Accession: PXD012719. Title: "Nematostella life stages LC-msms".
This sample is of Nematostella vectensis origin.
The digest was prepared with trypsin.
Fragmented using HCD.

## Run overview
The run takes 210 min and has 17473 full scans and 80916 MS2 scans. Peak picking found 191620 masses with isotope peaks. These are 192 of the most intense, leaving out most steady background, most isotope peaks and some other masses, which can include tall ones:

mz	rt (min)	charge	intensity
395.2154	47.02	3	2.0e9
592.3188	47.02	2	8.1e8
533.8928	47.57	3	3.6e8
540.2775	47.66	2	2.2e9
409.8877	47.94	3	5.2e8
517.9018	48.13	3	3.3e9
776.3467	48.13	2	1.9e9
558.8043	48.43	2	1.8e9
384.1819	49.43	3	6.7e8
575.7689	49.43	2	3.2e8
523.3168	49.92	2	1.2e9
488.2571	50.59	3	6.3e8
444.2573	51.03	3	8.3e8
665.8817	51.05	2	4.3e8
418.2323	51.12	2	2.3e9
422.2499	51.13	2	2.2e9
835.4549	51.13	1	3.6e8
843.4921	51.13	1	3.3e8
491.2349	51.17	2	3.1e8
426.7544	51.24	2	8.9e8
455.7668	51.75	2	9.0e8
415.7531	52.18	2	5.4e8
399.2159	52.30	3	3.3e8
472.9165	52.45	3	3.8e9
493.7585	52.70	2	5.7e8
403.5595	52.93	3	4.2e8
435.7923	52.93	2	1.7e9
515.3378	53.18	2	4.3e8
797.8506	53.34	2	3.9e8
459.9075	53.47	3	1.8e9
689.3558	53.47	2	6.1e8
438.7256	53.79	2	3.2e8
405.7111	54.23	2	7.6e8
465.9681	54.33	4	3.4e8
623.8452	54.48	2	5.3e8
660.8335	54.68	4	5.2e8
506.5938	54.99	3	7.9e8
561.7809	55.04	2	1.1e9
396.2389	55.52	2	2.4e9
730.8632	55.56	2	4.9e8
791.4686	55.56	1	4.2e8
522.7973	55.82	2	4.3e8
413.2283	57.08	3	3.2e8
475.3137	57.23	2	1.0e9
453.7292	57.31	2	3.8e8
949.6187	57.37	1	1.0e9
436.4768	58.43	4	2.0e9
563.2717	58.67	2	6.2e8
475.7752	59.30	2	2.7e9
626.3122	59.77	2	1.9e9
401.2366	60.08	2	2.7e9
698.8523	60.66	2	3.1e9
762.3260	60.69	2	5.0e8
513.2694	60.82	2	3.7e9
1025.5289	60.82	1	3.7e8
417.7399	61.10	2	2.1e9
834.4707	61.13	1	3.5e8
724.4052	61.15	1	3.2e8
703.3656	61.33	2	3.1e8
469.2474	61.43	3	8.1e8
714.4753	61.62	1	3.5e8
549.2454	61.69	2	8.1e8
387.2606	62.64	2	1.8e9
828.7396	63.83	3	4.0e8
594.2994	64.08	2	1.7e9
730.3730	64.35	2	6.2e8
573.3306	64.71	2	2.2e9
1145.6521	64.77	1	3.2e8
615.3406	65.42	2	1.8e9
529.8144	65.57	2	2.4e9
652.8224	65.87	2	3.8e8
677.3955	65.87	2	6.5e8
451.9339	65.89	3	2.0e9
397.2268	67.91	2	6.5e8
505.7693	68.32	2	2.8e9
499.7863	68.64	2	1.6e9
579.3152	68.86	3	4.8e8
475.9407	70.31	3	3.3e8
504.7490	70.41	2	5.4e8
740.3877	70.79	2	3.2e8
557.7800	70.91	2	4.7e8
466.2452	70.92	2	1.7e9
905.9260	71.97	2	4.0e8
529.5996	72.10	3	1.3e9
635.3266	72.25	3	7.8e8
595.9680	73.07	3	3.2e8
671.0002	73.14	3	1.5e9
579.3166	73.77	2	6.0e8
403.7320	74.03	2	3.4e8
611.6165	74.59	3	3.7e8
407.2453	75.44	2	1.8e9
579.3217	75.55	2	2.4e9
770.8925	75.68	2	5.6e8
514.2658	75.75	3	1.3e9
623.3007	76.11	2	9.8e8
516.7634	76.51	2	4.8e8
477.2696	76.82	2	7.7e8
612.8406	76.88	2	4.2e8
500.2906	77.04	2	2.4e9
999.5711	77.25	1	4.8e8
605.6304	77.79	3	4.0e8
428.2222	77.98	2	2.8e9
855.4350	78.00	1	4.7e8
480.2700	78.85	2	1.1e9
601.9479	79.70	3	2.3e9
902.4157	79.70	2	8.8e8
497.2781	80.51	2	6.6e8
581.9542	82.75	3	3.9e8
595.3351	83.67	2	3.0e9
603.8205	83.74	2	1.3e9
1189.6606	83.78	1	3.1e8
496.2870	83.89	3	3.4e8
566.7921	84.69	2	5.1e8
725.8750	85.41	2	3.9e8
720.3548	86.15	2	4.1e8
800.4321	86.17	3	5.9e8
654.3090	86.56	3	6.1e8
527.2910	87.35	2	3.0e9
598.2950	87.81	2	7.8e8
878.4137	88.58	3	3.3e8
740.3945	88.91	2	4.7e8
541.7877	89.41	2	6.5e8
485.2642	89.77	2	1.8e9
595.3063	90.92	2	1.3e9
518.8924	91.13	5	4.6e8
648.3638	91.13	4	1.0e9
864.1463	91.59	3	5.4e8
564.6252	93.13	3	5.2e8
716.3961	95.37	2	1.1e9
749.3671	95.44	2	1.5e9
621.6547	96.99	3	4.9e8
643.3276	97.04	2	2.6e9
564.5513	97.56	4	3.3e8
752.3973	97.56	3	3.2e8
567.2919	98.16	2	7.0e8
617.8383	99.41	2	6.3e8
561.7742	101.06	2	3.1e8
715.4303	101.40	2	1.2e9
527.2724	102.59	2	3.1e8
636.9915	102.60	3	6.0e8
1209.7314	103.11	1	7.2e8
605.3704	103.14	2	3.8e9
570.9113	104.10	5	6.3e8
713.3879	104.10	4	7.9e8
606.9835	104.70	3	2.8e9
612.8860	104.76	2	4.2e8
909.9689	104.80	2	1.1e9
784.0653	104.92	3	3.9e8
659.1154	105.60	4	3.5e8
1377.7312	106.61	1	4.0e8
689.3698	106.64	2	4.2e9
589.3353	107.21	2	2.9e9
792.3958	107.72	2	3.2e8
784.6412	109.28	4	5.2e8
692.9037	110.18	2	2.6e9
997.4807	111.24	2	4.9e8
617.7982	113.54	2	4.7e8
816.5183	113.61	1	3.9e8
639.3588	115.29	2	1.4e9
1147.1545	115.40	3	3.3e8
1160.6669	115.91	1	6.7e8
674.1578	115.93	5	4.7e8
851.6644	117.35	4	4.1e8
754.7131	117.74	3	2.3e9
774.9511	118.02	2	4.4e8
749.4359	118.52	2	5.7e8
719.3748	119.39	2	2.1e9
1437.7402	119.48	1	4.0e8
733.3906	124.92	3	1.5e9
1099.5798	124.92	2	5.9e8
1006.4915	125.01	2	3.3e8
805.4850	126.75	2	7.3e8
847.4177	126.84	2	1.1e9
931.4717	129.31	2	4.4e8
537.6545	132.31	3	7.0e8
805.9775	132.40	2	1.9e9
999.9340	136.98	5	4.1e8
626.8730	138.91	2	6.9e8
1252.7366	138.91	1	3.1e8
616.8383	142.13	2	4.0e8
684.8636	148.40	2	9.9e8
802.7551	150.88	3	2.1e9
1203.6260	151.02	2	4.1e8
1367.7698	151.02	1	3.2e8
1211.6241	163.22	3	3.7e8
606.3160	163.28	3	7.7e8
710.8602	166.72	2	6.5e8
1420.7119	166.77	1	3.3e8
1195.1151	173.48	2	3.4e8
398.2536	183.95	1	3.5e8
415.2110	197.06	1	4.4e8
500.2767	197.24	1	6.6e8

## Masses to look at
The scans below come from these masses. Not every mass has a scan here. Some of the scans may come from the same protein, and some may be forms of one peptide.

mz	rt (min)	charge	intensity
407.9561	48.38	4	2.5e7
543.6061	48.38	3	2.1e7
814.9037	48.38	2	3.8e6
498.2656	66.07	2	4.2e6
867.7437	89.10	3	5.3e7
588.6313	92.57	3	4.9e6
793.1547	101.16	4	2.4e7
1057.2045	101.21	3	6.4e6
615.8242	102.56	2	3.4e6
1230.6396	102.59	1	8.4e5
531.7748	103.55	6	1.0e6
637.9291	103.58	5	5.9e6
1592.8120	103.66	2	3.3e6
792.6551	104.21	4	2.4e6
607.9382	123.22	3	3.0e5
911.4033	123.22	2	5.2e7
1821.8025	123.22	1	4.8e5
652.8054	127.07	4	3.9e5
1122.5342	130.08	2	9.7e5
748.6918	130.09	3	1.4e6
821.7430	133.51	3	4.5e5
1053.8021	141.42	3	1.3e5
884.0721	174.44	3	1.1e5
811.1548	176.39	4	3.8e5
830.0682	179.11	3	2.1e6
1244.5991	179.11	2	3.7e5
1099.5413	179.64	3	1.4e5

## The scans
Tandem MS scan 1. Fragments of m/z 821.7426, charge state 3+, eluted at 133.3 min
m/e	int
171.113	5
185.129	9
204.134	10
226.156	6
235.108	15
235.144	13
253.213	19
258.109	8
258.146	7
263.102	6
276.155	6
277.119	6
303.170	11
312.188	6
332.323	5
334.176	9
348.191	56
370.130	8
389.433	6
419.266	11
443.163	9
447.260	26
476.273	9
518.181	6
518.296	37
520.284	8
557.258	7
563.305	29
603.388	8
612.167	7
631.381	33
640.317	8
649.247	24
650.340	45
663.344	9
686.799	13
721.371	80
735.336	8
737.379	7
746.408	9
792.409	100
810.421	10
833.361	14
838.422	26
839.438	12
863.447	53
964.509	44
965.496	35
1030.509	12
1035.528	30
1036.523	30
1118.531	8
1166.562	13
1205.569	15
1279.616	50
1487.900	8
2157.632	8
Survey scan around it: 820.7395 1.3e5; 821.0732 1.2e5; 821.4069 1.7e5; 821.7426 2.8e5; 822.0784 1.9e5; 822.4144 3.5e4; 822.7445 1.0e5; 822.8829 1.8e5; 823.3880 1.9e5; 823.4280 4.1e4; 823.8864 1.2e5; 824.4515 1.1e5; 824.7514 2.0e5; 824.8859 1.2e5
Assigned peaks: 276.155: y2; 476.273: y4; 563.305: y5; 650.340: y6; 721.371: y7; 792.409: y8; 863.447: y9; 1035.528: y11; 185.129: b2; 348.191: b3; 447.260: b4; 518.296: b5; 631.381: b6; 746.408: b7; 1279.616: b11; 258.146: y2-H2O; 419.266: a4; 603.388: a6; 171.113: internal-VA; 235.108: internal-AY; 258.109: internal-EQ; 263.102: internal-DF; 277.119: internal-FE; 334.176: internal-AYV; 1036.523: y11 iso1
Candidate: LAYVALDFEQEM(ox)ATAAASSSLEK via the M+2 peak [good, 90%]
From: a variant or close relative of Actin (NEMVEDRAFT_v1g234494, A7RU31)

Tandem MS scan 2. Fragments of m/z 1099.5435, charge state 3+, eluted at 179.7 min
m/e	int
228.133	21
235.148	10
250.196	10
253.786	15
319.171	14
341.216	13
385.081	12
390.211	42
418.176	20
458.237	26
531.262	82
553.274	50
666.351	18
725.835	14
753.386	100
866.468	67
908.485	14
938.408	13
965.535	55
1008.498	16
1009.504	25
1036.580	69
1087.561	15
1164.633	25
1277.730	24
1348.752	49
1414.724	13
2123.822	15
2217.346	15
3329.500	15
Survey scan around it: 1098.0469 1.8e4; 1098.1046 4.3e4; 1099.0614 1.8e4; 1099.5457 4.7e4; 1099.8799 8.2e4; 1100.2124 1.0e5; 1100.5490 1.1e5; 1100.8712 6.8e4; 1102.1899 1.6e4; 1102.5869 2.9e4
Assigned peaks: 319.171: y3; 390.211: y4; 553.274: y5; 666.351: y6; 753.386: y7; 866.468: y8; 965.535: y9; 1036.580: y10; 1164.633: y11; 1277.730: y12; 1348.752: y13; 418.176: b3; 531.262: b4; 938.408: b7
Candidate: (cam)-MTQIMFETFNSPAMYVAIQAVLSLYASGR [fair, 65%]; or M(cam)TQIMFETFNSPAMYVAIQAVLSLYASGR [speculative, 5%]; or none of these [speculative, 30%]
From: Actin (NEMVEDRAFT_v1g234494, A7RU31), if the peptide is right

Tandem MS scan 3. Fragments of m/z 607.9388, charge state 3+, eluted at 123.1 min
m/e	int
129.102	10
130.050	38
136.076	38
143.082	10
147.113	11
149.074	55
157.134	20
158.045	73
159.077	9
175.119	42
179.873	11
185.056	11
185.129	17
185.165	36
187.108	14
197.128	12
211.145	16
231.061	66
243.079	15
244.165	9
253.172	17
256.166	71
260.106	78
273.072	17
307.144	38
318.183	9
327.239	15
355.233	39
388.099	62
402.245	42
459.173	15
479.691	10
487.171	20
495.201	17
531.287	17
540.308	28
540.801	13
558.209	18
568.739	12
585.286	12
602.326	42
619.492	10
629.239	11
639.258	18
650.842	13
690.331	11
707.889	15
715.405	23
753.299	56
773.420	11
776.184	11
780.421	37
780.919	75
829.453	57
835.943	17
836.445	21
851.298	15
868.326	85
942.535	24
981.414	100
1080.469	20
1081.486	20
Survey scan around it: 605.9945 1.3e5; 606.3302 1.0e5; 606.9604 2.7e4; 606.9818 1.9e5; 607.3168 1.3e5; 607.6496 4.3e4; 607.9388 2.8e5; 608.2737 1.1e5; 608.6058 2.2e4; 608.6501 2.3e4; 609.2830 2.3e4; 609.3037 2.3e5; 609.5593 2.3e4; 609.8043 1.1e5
Assigned peaks: 147.113: y1; 307.144: y2; 495.201: y4; 639.258: y6; 753.299: y7; 868.326: y8; 981.414: y9; 1080.469: y10; 158.045: b1; 273.072: b2; 388.099: b3; 487.171: b4; 558.209: b5; 629.239: b6; 129.102: y1-H2O; 851.298: y8-NH3; 130.050: a1; 459.173: a4; 256.166: internal-AAL; 355.233: internal-VAAL
Candidate: (ac)-DDDVAALVIDNGSGMC(cam)K [firm, 99%]
From: a variant or close relative of Actin (NEMVEDRAFT_v1g234494, A7RU31)

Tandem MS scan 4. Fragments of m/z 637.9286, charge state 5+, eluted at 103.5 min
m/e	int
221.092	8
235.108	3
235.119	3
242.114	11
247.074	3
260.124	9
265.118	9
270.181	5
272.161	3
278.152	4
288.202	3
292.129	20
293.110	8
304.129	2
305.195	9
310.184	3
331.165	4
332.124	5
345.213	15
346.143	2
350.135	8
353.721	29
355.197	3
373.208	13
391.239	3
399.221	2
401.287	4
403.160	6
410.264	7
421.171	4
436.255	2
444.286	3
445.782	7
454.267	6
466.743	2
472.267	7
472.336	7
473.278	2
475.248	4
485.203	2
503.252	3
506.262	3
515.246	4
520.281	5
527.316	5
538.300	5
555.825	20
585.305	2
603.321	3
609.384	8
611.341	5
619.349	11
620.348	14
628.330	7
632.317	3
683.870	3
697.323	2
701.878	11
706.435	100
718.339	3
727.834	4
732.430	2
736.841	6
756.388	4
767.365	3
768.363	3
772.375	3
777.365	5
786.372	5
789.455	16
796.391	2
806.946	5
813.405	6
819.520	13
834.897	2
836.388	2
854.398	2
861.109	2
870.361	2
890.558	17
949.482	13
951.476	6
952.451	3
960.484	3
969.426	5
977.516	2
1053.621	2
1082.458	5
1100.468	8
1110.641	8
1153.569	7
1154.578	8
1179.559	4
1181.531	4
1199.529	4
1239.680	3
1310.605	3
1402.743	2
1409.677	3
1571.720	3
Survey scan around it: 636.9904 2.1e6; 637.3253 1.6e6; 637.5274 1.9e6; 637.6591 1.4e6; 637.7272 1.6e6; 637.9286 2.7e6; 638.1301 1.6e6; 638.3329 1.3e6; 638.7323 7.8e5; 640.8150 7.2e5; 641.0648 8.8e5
Assigned peaks: 288.202: y2; 401.287: y3; 609.384: y5; 305.195: y5^2+; 706.435: y6; 353.721: y6^2+; 819.520: y7; 410.264: y7^2+; 890.558: y8; 445.782: y8^2+; 1053.621: y9; 527.316: y9^2+; 1110.641: y10; 555.825: y10^2+; 1239.680: y11; 620.348: y11^2+; 1402.743: y12; 701.878: y12^2+; 806.946: y14^2+; 538.300: y14^3+; 260.124: b3; 373.208: b4; 611.341: y11-H2O^2+; 242.114: b3-H2O; 355.197: b4-H2O; 454.267: b5-H2O; 345.213: a4; 221.092: internal-GY; 235.108: internal-YA; 235.119: internal-PH; 270.181: internal-GIV; 272.161: internal-TGI; 292.129: internal-GYA; 332.124: internal-YEG-H2O; 350.135: internal-YEG; 421.171: internal-EGYA; 473.278: internal-VPIY; 503.252: internal-PIYE
Candidate: TTGIVM(ox)DSGDGVSHTVPIYEGYALPHAILR [tentative, 60%]; or TTGIVMDSGDGVSH(ox)TVPIYEGYALPHAILR [speculative, 25%]
From: a variant or close relative of Actin (NEMVEDRAFT_v1g234494, A7RU31)

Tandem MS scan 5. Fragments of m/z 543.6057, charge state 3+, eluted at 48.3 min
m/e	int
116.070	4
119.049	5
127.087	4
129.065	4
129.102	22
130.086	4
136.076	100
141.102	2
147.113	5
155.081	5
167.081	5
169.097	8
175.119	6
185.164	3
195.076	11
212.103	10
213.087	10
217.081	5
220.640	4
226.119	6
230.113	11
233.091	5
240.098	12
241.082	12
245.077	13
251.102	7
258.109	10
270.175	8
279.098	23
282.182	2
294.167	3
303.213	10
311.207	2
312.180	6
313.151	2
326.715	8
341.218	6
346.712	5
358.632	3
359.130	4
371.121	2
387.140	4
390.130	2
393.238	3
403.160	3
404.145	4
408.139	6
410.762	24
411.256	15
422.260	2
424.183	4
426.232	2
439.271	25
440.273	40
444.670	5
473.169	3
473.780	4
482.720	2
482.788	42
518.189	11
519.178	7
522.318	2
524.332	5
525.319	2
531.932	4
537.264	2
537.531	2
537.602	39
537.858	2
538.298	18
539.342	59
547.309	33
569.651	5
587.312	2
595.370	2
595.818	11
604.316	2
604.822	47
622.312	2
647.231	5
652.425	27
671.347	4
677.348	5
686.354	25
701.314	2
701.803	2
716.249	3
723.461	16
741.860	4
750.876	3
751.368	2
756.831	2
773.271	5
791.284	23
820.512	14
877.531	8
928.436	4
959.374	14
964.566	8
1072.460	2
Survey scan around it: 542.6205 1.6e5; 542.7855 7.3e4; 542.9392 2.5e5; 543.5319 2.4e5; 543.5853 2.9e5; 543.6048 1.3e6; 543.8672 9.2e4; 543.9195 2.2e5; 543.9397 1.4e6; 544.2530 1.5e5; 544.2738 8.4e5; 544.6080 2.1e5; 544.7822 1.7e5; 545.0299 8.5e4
Assigned peaks: 147.113: y1; 303.213: y2; 440.273: y3; 220.640: y3^2+; 539.342: y4; 270.175: y4^2+; 652.425: y5; 326.715: y5^2+; 723.461: y6; 820.512: y7; 410.762: y7^2+; 877.531: y8; 439.271: y8^2+; 964.566: y9; 482.788: y9^2+; 547.309: y10^2+; 604.822: y11^2+; 686.354: y12^2+; 750.876: y13^2+; 258.109: b2; 741.860: b13^2+; 129.102: y1-H2O; 130.086: y1-NH3; 422.260: y3-H2O; 522.318: y4-NH3; 473.780: y9-H2O^2+; 538.298: y10-H2O^2+; 595.818: y11-H2O^2+; 677.348: y12-H2O^2+; 240.098: b2-H2O; 241.082: b2-NH3; 403.160: b3-H2O; 404.145: b3-NH3; 518.189: b4-H2O; 519.178: b4-NH3; 647.231: b5-H2O; 791.284: b7-H2O; 959.374: b9-H2O; 1072.460: b10-H2O; 230.113: a2; 537.602: p-H2O^3+; 127.087: internal-GP-CO; 141.102: internal-PA-CO; 155.081: internal-GP; 169.097: internal-PA; 217.081: internal-ES; 226.119: internal-GPA; 245.077: internal-DE; 251.102: internal-YD-CO; 279.098: internal-YD; 282.182: internal-PAI; 294.167: internal-HR; 313.151: internal-SGPA; 390.130: internal-EYD-H2O; 393.238: internal-VHR; 408.139: internal-EYD; 136.076: imm(Y)
Candidate: QEYDESGPAIVHRK [firm, 99%]
From: a variant or close relative of Actin (NEMVEDRAFT_v1g234494, A7RU31)

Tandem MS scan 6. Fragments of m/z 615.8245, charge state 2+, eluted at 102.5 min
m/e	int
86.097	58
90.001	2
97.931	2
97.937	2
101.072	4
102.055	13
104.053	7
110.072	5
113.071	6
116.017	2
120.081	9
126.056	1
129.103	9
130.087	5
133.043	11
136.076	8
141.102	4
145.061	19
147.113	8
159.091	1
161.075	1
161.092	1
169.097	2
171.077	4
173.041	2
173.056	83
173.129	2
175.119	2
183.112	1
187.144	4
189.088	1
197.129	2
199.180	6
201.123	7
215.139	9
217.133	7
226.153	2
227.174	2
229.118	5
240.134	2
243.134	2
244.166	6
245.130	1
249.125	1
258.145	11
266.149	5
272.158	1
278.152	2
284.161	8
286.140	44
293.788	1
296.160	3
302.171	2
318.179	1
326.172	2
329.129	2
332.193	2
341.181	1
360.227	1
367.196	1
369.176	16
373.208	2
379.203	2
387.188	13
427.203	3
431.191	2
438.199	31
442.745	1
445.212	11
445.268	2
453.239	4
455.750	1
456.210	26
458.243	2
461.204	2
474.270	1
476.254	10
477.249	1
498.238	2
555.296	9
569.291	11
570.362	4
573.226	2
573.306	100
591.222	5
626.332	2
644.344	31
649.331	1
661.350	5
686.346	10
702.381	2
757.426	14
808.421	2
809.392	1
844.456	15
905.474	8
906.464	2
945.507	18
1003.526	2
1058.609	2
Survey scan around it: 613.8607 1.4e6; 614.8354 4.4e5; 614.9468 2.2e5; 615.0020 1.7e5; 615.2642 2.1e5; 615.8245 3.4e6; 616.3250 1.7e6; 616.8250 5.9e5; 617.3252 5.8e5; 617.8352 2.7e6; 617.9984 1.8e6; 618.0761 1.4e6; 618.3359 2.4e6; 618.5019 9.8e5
Assigned peaks: 147.113: y1; 278.152: y2; 379.203: y3; 476.254: y4; 573.306: y5; 644.344: y6; 757.426: y7; 844.456: y8; 945.507: y9; 173.056: b1; 286.140: b2; 387.188: b3; 129.103: y1-H2O; 130.087: y1-NH3; 458.243: y4-H2O; 555.296: y5-H2O; 626.332: y6-H2O; 369.176: b3-H2O; 456.210: b4-H2O; 569.291: b5-H2O; 145.061: a1; 258.145: a2; 141.102: internal-AP-CO; 161.092: internal-TS-CO; 169.097: internal-AP; 171.077: internal-TS-H2O; 173.129: internal-SL-CO; 183.112: internal-SL-H2O; 187.144: internal-IT-CO; 189.088: internal-TS; 197.129: internal-IT-H2O; 201.123: internal-SL; 215.139: internal-IT; 266.149: internal-APP; 272.158: internal-SLA; 284.161: internal-ITS-H2O; 296.160: internal-PPT; 302.171: internal-ITS; 367.196: internal-APPT; 373.208: internal-TSLA; 427.203: internal-PPTM; 86.097: imm(L/I); 102.055: imm(E); 104.053: imm(M)
Candidate: (carb)-EITSLAPPTMK [good, 90%]
From: Actin (NEMVEDRAFT_v1g234494, A7RU31)

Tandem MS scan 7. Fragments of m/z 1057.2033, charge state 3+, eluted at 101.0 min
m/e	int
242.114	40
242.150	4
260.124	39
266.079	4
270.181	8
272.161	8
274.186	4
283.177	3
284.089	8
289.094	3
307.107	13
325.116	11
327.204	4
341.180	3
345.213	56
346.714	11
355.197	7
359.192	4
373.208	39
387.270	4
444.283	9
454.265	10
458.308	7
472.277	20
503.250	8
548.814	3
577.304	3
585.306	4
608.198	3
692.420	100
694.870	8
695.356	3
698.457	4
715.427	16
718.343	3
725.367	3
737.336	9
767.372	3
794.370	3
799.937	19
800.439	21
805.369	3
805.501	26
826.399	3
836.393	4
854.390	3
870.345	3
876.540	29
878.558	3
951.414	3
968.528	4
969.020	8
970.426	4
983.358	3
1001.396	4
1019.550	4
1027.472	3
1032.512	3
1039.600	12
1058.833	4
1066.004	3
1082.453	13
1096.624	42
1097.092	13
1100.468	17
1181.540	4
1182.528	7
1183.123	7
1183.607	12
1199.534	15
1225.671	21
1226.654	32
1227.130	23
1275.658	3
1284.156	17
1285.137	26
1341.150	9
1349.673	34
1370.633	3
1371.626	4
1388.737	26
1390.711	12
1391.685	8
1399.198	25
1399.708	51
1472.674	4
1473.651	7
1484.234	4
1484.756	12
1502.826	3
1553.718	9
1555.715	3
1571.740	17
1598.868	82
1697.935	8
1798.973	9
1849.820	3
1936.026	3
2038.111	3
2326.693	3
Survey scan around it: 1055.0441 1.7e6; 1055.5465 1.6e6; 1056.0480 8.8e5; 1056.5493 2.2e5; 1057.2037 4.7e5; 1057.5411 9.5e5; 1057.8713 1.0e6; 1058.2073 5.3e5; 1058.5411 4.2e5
Assigned peaks: 1097.092: y20^2+; 1183.123: y22^2+; 1226.654: y23^2+; 1284.156: y24^2+; 1349.673: y25^2+; 1399.198: y26^2+; 1484.234: y28^2+; 260.124: b3; 373.208: b4; 472.277: b5; 718.343: b7; 805.369: b8; 345.213: y6-NH3^2+; 1275.658: y24-NH3^2+; 1341.150: y25-NH3^2+; 1390.711: y26-NH3^2+; 242.114: b3-H2O; 355.197: b4-H2O; 454.265: b5-H2O; 585.306: b6-H2O; 444.283: a5; 270.181: internal-GIV; 272.161: internal-TGI; 503.250: internal-PIYE; 1399.708: y26^2+ iso1
Candidate: TTGIVMDSGDGVSHTVPIYEGYALPHAILR [good, 90%]
From: a variant or close relative of Actin (NEMVEDRAFT_v1g234494, A7RU31)

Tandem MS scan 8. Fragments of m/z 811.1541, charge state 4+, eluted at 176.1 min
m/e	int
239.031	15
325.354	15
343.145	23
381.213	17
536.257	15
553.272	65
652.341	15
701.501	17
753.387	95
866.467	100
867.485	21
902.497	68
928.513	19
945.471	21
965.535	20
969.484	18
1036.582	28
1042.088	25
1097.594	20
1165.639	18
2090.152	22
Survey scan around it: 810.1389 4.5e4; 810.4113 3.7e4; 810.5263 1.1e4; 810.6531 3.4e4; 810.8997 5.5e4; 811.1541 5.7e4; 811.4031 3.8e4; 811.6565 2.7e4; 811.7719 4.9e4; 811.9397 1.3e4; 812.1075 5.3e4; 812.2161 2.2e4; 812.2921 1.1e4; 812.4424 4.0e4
Assigned peaks: 553.272: y5; 753.387: y7; 866.467: y8; 965.535: y9; 1036.582: y10; 343.145: b3-H2O
Candidate: MTQIMFETFNSPAMYVAIQAVLSLYASGR via the M+2 peak [tentative, 55%]; or none of these [tentative, 45%]
From: Actin (NEMVEDRAFT_v1g234494, A7RU31), if the peptide is right

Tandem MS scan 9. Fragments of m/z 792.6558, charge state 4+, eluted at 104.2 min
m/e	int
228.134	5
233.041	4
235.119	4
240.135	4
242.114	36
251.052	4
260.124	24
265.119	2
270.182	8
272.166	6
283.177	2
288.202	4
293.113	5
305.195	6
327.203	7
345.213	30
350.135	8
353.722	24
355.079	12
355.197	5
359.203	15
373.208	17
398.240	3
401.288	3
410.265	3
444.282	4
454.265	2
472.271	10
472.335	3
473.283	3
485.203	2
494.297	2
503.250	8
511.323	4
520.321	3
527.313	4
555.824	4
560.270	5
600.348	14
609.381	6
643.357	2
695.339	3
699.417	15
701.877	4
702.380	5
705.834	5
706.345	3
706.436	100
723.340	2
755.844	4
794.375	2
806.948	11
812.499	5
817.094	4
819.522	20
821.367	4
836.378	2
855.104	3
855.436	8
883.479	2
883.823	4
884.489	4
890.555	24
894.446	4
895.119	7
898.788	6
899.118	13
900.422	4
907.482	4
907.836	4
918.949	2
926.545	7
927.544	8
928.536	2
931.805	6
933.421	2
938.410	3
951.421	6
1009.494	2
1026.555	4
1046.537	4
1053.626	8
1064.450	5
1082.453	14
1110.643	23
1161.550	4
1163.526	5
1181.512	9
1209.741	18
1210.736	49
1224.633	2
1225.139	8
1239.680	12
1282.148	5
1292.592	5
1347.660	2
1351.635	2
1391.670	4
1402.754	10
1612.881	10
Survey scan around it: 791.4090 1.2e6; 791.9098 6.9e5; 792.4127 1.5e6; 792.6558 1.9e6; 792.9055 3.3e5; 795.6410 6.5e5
Assigned peaks: 288.202: y2; 401.288: y3; 609.381: y5; 305.195: y5^2+; 706.436: y6; 353.722: y6^2+; 819.522: y7; 410.265: y7^2+; 890.555: y8; 1053.626: y9; 527.313: y9^2+; 1110.643: y10; 555.824: y10^2+; 1239.680: y11; 1402.754: y12; 701.877: y12^2+; 1612.881: y14; 806.948: y14^2+; 1224.633: y23^2+; 1282.148: y24^2+; 855.104: y24^3+; 260.124: b3; 345.213: y6-NH3^2+; 242.114: b3-H2O; 235.119: internal-PH; 265.119: internal-YE-CO; 293.113: internal-YE; 350.135: internal-FDS; 503.250: internal-PIYE; 560.270: internal-PIYEG; 723.340: internal-PIYEGY; 702.380: y12^2+ iso1; 855.436: y24^3+ iso1
Candidate: TTGVVFDSGDGVSHN(-nh3)VPIYEGYALPHAILR [speculative, 35%]; or none of these [fair, 65%]
From: a variant or close relative of Actin (NEMVEDRAFT_v1g234494, A7RU31), if the peptide is right

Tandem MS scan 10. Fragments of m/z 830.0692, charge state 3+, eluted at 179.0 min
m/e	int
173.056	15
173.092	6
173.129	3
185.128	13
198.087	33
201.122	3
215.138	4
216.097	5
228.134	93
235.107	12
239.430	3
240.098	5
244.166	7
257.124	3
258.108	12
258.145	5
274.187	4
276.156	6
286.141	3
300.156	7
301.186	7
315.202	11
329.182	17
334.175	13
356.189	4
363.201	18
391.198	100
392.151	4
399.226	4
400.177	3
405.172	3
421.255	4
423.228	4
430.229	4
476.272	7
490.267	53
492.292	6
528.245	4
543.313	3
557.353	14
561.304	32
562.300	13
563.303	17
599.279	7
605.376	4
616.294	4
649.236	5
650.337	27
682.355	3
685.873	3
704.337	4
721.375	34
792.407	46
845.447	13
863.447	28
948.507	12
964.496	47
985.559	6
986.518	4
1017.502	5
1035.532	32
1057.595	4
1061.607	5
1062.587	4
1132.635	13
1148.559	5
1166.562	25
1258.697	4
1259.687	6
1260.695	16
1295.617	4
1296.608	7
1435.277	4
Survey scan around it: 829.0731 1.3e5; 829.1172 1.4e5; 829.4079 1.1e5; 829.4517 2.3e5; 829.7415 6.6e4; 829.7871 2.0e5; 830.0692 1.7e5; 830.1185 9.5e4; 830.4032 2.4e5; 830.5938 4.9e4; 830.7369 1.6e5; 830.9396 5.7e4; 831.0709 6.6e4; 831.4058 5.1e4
Assigned peaks: 276.156: y2; 476.272: y4; 563.303: y5; 650.337: y6; 721.375: y7; 792.407: y8; 863.447: y9; 964.496: y10; 1035.532: y11; 1166.562: y12; 1295.617: y13; 228.134: b2; 391.198: b3; 490.267: b4; 561.304: b5; 258.145: y2-H2O; 1148.559: y12-H2O; 363.201: a3; 173.092: internal-AT; 173.129: internal-SL-CO; 185.128: internal-AL; 201.122: internal-SL; 235.107: internal-AY; 240.098: internal-EQ-H2O; 258.108: internal-EQ; 300.156: internal-ALD; 334.175: internal-AYV; 399.226: internal-VALD
Candidate: (carb)-LAYVALDFEQEMATAAASSSLEK [good, 90%]
From: a variant or close relative of Actin (NEMVEDRAFT_v1g234494, A7RU31)

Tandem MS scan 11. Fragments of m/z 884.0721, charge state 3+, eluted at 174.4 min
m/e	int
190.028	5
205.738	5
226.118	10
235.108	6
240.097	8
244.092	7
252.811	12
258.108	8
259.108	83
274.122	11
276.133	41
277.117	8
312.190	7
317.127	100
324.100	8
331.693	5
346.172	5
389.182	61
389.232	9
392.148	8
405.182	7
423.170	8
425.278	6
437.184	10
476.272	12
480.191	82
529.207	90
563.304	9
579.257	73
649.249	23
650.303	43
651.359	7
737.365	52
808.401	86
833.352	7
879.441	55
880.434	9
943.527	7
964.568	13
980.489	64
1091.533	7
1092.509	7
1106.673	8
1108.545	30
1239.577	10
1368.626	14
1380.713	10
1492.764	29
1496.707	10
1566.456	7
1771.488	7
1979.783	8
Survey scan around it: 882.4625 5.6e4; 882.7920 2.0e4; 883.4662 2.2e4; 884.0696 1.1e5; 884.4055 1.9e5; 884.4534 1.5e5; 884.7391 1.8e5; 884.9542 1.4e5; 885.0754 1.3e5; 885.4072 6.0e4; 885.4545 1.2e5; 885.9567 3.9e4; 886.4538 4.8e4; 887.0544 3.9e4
Assigned peaks: 476.272: y4; 563.304: y5; 737.365: y7; 808.401: y8; 879.441: y9; 980.489: y10; 1108.545: y11; 1239.577: y12; 1368.626: y13; 1496.707: y14; 317.127: b2; 480.191: b3; 579.257: b4; 650.303: b5; 1091.533: y11-NH3; 240.097: internal-EQ-H2O; 258.108: internal-EQ; 259.108: internal-FE-H2O; 277.117: internal-FE; 324.100: internal-C(cam)Y; 392.148: internal-DFE; 423.170: internal-C(cam)YV
Candidate: (carb)-LC(cam)YVALDFEQEMQTAASSSSIEK [tentative, 45%]; or (carb)-LC(cam)YVALDFEQEMQTAASSSSLEK [tentative, 45%]
From: Actin (NEMVEDRAFT_v1g234494, A7RU31)

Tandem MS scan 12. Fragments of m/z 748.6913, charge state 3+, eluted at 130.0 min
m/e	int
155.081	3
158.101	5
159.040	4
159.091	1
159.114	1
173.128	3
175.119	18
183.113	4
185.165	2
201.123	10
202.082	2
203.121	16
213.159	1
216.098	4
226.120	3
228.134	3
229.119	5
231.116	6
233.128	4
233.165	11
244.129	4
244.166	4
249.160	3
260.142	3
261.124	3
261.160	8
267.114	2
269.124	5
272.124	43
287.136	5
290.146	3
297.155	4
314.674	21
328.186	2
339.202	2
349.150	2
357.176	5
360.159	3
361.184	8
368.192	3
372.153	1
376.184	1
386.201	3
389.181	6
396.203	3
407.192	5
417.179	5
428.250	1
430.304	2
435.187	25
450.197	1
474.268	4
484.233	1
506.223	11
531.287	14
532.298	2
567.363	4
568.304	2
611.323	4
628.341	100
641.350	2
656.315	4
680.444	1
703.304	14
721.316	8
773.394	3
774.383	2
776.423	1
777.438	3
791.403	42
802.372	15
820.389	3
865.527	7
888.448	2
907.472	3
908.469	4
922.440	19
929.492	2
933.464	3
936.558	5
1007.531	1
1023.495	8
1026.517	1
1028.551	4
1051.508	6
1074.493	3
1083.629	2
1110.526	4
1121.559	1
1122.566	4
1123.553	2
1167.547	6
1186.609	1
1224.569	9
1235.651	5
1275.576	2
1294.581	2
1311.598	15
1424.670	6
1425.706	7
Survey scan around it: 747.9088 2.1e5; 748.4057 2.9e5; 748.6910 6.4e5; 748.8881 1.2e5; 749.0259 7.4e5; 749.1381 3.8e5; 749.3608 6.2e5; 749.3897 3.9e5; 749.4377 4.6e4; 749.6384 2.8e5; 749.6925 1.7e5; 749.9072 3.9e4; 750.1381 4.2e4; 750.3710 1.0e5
Assigned peaks: 175.119: y1; 290.146: y2; 361.184: y3; 474.268: y4; 531.287: y5; 628.341: y6; 314.674: y6^2+; 791.403: y7; 396.203: y7^2+; 922.440: y8; 1023.495: y9; 1110.526: y10; 1167.547: y11; 1224.569: y12; 1311.598: y13; 1424.670: y14; 159.040: b1; 272.124: b2; 435.187: b3; 506.223: b4; 721.316: b6; 820.389: b7; 933.464: b8; 773.394: y7-H2O; 774.383: y7-NH3; 1294.581: y13-NH3; 417.179: b3-H2O; 703.304: b6-H2O; 802.372: b7-H2O; 244.129: a2; 407.192: a3; 155.081: internal-PG; 173.128: internal-TV-CO; 183.113: internal-TV-H2O; 185.165: internal-VL-CO; 201.123: internal-TV; 202.082: internal-SGG; 213.159: internal-VL; 216.098: internal-NT; 233.128: internal-YP-CO; 261.124: internal-YP; 269.124: internal-ANT-H2O; 287.136: internal-ANT; 339.202: internal-PGIA; 349.150: internal-YAN; 357.176: internal-GIAD; 386.201: internal-ANTV; 428.250: internal-NTVL; 450.197: internal-YANT
Candidate: (carb)-DLYANTVLSGGSTMYPGIADR [good, 90%]
From: Actin (NEMVEDRAFT_v1g234494, A7RU31)

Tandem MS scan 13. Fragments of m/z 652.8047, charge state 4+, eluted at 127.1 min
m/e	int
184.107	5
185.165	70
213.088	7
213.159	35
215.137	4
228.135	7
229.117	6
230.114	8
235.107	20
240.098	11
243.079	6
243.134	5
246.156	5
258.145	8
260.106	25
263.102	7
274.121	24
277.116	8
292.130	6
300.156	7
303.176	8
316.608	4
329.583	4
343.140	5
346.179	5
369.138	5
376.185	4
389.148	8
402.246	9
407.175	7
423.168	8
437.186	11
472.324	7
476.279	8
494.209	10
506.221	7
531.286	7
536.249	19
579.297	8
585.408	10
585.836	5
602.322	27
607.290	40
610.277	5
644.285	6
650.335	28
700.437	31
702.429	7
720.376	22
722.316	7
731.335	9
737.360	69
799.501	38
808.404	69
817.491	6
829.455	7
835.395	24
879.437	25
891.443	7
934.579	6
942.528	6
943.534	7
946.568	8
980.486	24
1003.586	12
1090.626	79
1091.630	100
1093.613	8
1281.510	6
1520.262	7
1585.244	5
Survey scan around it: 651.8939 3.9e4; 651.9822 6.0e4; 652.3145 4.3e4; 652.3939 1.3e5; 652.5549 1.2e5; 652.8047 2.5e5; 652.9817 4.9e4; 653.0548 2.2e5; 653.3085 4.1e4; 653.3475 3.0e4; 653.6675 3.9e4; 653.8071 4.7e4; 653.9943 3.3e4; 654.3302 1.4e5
Assigned peaks: 476.279: y4; 650.335: y6; 737.360: y7; 808.404: y8; 879.437: y9; 980.486: y10; 274.121: b2; 437.186: b3; 536.249: b4; 607.290: b5; 720.376: b6; 835.395: b7; 258.145: y2-H2O; 579.297: a5; 230.114: internal-AAS; 300.156: internal-ALD; 376.185: internal-LDF; 389.148: internal-QEM; 423.168: internal-C(cam)YV; 494.209: internal-C(cam)YVA
Candidate: LC(cam)YVALDFEQEMQTAASSSSLEK via the M+1 peak [tentative, 50%]; or LC(cam)YVALDFEQEMETAASSSSLEK [tentative, 40%]
From: Actin (NEMVEDRAFT_v1g234494, A7RU31), if the peptide is right

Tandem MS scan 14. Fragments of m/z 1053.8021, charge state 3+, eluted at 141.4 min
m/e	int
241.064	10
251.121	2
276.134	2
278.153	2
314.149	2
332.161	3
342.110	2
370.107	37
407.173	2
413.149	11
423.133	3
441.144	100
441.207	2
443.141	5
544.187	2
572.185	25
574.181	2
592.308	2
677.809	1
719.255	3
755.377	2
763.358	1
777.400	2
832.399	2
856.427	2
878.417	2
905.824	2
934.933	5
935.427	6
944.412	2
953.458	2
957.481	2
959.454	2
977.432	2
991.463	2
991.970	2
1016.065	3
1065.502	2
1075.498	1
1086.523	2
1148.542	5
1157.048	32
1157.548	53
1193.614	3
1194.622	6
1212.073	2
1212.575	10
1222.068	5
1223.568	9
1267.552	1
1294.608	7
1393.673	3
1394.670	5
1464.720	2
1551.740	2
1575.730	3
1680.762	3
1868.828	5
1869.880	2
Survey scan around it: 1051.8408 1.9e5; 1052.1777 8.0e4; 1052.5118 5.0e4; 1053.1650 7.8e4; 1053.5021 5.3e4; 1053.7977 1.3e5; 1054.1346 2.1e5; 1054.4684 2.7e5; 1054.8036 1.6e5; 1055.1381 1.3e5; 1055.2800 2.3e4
Assigned peaks: 278.153: y2; 592.308: y5; 755.377: y6; 856.427: y7; 957.481: y8; 1086.523: y9; 1223.568: y10; 1393.673: y12; 1464.720: y13; 1551.740: y14; 1680.762: y15; 1868.828: y17; 934.933: y17^2+; 991.463: y18^2+; 1157.048: y21^2+; 1294.608: y23^2+; 241.064: b2; 370.107: b3; 441.144: b4; 572.185: b5; 719.255: b6; 832.399: y15-NH3^2+; 1148.542: y21-NH3^2+; 1212.073: y22-H2O^2+; 1212.575: y22-NH3^2+; 423.133: b4-H2O; 342.110: a3; 413.149: a4; 544.187: a5; 276.134: internal-FQ; 314.149: internal-PSF-H2O; 332.161: internal-PSF; 407.173: internal-MFQ; 935.427: y17^2+ iso1; 991.970: y18^2+ iso1; 1157.548: y21^2+ iso1
Candidate: C(pyrocam)PEAMFQPSFLGMESAGIHETTYNSIMK [fair, 75%]; or none of these [speculative, 25%]
From: Actin (NEMVEDRAFT_v1g234494, A7RU31), if the peptide is right

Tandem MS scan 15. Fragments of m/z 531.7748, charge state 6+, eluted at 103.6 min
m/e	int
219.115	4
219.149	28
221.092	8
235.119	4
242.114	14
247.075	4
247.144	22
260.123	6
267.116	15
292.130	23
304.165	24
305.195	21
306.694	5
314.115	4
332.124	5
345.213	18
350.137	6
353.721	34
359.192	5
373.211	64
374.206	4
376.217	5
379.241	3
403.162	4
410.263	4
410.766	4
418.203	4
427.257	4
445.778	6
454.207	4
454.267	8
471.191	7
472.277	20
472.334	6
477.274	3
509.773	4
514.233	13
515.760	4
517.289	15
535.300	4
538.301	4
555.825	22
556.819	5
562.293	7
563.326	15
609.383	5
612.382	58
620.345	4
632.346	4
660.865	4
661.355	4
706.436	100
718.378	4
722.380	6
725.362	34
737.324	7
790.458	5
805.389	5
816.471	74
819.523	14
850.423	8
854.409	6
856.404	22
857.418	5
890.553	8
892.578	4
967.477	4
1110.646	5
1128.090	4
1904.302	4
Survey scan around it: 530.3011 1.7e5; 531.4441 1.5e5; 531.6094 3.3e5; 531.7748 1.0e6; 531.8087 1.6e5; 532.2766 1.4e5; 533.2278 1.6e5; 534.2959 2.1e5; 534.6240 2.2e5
Relative to scan 7, the neutral mass is about 16.02 Da heavier. Recurring here: scan 7's b3, b4 and b5.
Assigned peaks: 609.383: y5; 305.195: y5^2+; 706.436: y6; 353.721: y6^2+; 819.523: y7; 410.263: y7^2+; 890.553: y8; 445.778: y8^2+; 1110.646: y10; 555.825: y10^2+; 620.345: y11^2+; 538.301: y14^3+; 260.123: b3; 373.211: b4; 472.277: b5; 345.213: y6-NH3^2+; 242.114: b3-H2O; 454.267: b5-H2O; 221.092: internal-GY; 235.119: internal-PH; 292.130: internal-GYA; 332.124: internal-YEG-H2O; 350.137: internal-YEG; 374.206: internal-PIY
Candidate: TTGIVM(ox)DSGDGVSHTVPIYEGYALPHAILR [good, 85%]; or none of these [speculative, 15%]
From: a variant or close relative of Actin (NEMVEDRAFT_v1g234494, A7RU31)

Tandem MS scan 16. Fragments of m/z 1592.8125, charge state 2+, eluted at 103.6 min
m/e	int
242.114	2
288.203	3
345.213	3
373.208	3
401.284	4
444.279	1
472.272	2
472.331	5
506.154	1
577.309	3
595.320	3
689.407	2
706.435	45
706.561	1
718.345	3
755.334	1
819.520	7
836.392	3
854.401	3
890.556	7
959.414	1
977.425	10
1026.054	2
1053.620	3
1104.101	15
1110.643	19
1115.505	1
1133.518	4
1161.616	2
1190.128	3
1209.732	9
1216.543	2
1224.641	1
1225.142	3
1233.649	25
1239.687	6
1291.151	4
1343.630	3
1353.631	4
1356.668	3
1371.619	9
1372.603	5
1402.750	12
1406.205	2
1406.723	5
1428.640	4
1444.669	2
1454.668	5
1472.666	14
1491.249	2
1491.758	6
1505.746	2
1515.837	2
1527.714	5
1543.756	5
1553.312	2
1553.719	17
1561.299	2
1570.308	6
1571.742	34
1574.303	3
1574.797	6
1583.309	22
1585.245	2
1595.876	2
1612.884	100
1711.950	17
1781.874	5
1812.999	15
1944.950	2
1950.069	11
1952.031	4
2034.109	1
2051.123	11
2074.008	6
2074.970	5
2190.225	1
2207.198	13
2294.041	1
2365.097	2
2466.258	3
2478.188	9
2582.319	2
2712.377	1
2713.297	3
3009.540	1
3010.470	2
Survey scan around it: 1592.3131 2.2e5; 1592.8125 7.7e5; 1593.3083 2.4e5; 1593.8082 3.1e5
Assigned peaks: 288.203: y2; 401.284: y3; 472.331: y4; 706.435: y6; 819.520: y7; 890.556: y8; 1053.620: y9; 1110.643: y10; 1239.687: y11; 1402.750: y12; 1515.837: y13; 1612.884: y14; 1711.950: y15; 1812.999: y16; 1950.069: y17; 2051.123: y18; 1026.054: y18^2+; 2207.198: y20; 1104.101: y20^2+; 1161.616: y21^2+; 1190.128: y22^2+; 2466.258: y23; 1233.649: y23^2+; 1291.151: y24^2+; 2712.377: y25; 1406.205: y26^2+; 1491.249: y28^2+; 373.208: b4; 472.272: b5; 718.345: b7; 977.425: b10; 1133.518: b12; 1371.619: b14; 1472.666: b15; 1571.742: b16; 1781.874: b18; 1944.950: b19; 2294.041: b22; 2365.097: b23; 2478.188: b24; 1356.668: b26^2+; 689.407: y6-NH3; 1595.876: y14-NH3; 1224.641: y23-H2O^2+; 1225.142: y23-NH3^2+; 242.114: b3-H2O; 959.414: b10-H2O; 1115.505: b12-H2O; 1216.543: b13-H2O; 1454.668: b15-H2O; 1553.719: b16-H2O; 345.213: a4; 444.279: a5; 1343.630: a14; 1444.669: a15; 1583.309: p-H2O^2+; 1491.758: y28^2+ iso1
Candidate: TTGIVMDSGDGVTHTVPIYEGYALPHAIIR via the M+1 peak [good, 90%]
From: Actin (NEMVEDRAFT_v1g234494, A7RU31)

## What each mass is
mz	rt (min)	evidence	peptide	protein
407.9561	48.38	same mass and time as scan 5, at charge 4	QEYDESGPAIVHRK	a variant or close relative of Actin (A7RU31)
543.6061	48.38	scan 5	QEYDESGPAIVHRK	a variant or close relative of Actin (A7RU31)
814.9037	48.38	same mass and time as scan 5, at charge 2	QEYDESGPAIVHRK	a variant or close relative of Actin (A7RU31)
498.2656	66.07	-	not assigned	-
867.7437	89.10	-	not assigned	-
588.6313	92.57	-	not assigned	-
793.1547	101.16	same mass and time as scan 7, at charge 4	TTGIVMDSGDGVSHTVPIYEGYALPHAILR	a variant or close relative of Actin (A7RU31)
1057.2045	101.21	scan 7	TTGIVMDSGDGVSHTVPIYEGYALPHAILR	a variant or close relative of Actin (A7RU31)
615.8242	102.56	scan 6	(carb)-EITSLAPPTMK	Actin (A7RU31)
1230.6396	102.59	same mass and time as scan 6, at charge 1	(carb)-EITSLAPPTMK	Actin (A7RU31)
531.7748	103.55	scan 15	TTGIVM(ox)DSGDGVSHTVPIYEGYALPHAILR	a variant or close relative of Actin (A7RU31)
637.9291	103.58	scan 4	TTGIVM(ox)DSGDGVSHTVPIYEGYALPHAILR (site uncertain)	a variant or close relative of Actin (A7RU31)
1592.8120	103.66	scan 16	TTGIVMDSGDGVTHTVPIYEGYALPHAIIR via the M+1 peak	Actin (A7RU31)
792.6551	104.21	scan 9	TTGVVFDSGDGVSHN(-nh3)VPIYEGYALPHAILR (only a guess)	a variant or close relative of Actin (A7RU31), if the peptide is right
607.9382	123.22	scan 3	(ac)-DDDVAALVIDNGSGMC(cam)K	a variant or close relative of Actin (A7RU31)
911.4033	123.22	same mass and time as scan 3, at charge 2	(ac)-DDDVAALVIDNGSGMC(cam)K	a variant or close relative of Actin (A7RU31)
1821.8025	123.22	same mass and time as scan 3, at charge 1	(ac)-DDDVAALVIDNGSGMC(cam)K	a variant or close relative of Actin (A7RU31)
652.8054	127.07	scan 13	LC(cam)YVALDFEQEMQTAASSSSLEK via the M+1 peak (uncertain)	Actin (A7RU31), if the peptide is right
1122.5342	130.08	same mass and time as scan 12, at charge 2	(carb)-DLYANTVLSGGSTMYPGIADR	Actin (A7RU31)
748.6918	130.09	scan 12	(carb)-DLYANTVLSGGSTMYPGIADR	Actin (A7RU31)
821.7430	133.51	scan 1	LAYVALDFEQEM(ox)ATAAASSSLEK via the M+2 peak	a variant or close relative of Actin (A7RU31)
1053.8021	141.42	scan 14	C(pyrocam)PEAMFQPSFLGMESAGIHETTYNSIMK (uncertain)	Actin (A7RU31), if the peptide is right
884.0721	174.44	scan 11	(carb)-LC(cam)YVALDFEQEMQTAASSSSIEK (I or L uncertain)	Actin (A7RU31)
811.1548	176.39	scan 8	MTQIMFETFNSPAMYVAIQAVLSLYASGR via the M+2 peak (uncertain)	Actin (A7RU31), if the peptide is right
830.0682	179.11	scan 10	(carb)-LAYVALDFEQEMATAAASSSLEK	a variant or close relative of Actin (A7RU31)
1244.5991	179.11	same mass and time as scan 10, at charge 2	(carb)-LAYVALDFEQEMATAAASSSLEK	a variant or close relative of Actin (A7RU31)
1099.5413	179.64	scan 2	(cam)-MTQIMFETFNSPAMYVAIQAVLSLYASGR (uncertain)	Actin (A7RU31), if the peptide is right

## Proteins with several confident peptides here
- Scans 1, 3, 4, 5, 6, 7, 10, 11, 12, 15 and 16: 8 peptides of Actin (NEMVEDRAFT_v1g234494, A7RU31) or of its close relatives. Scans 2, 8, 9, 13 and 14 may belong here too.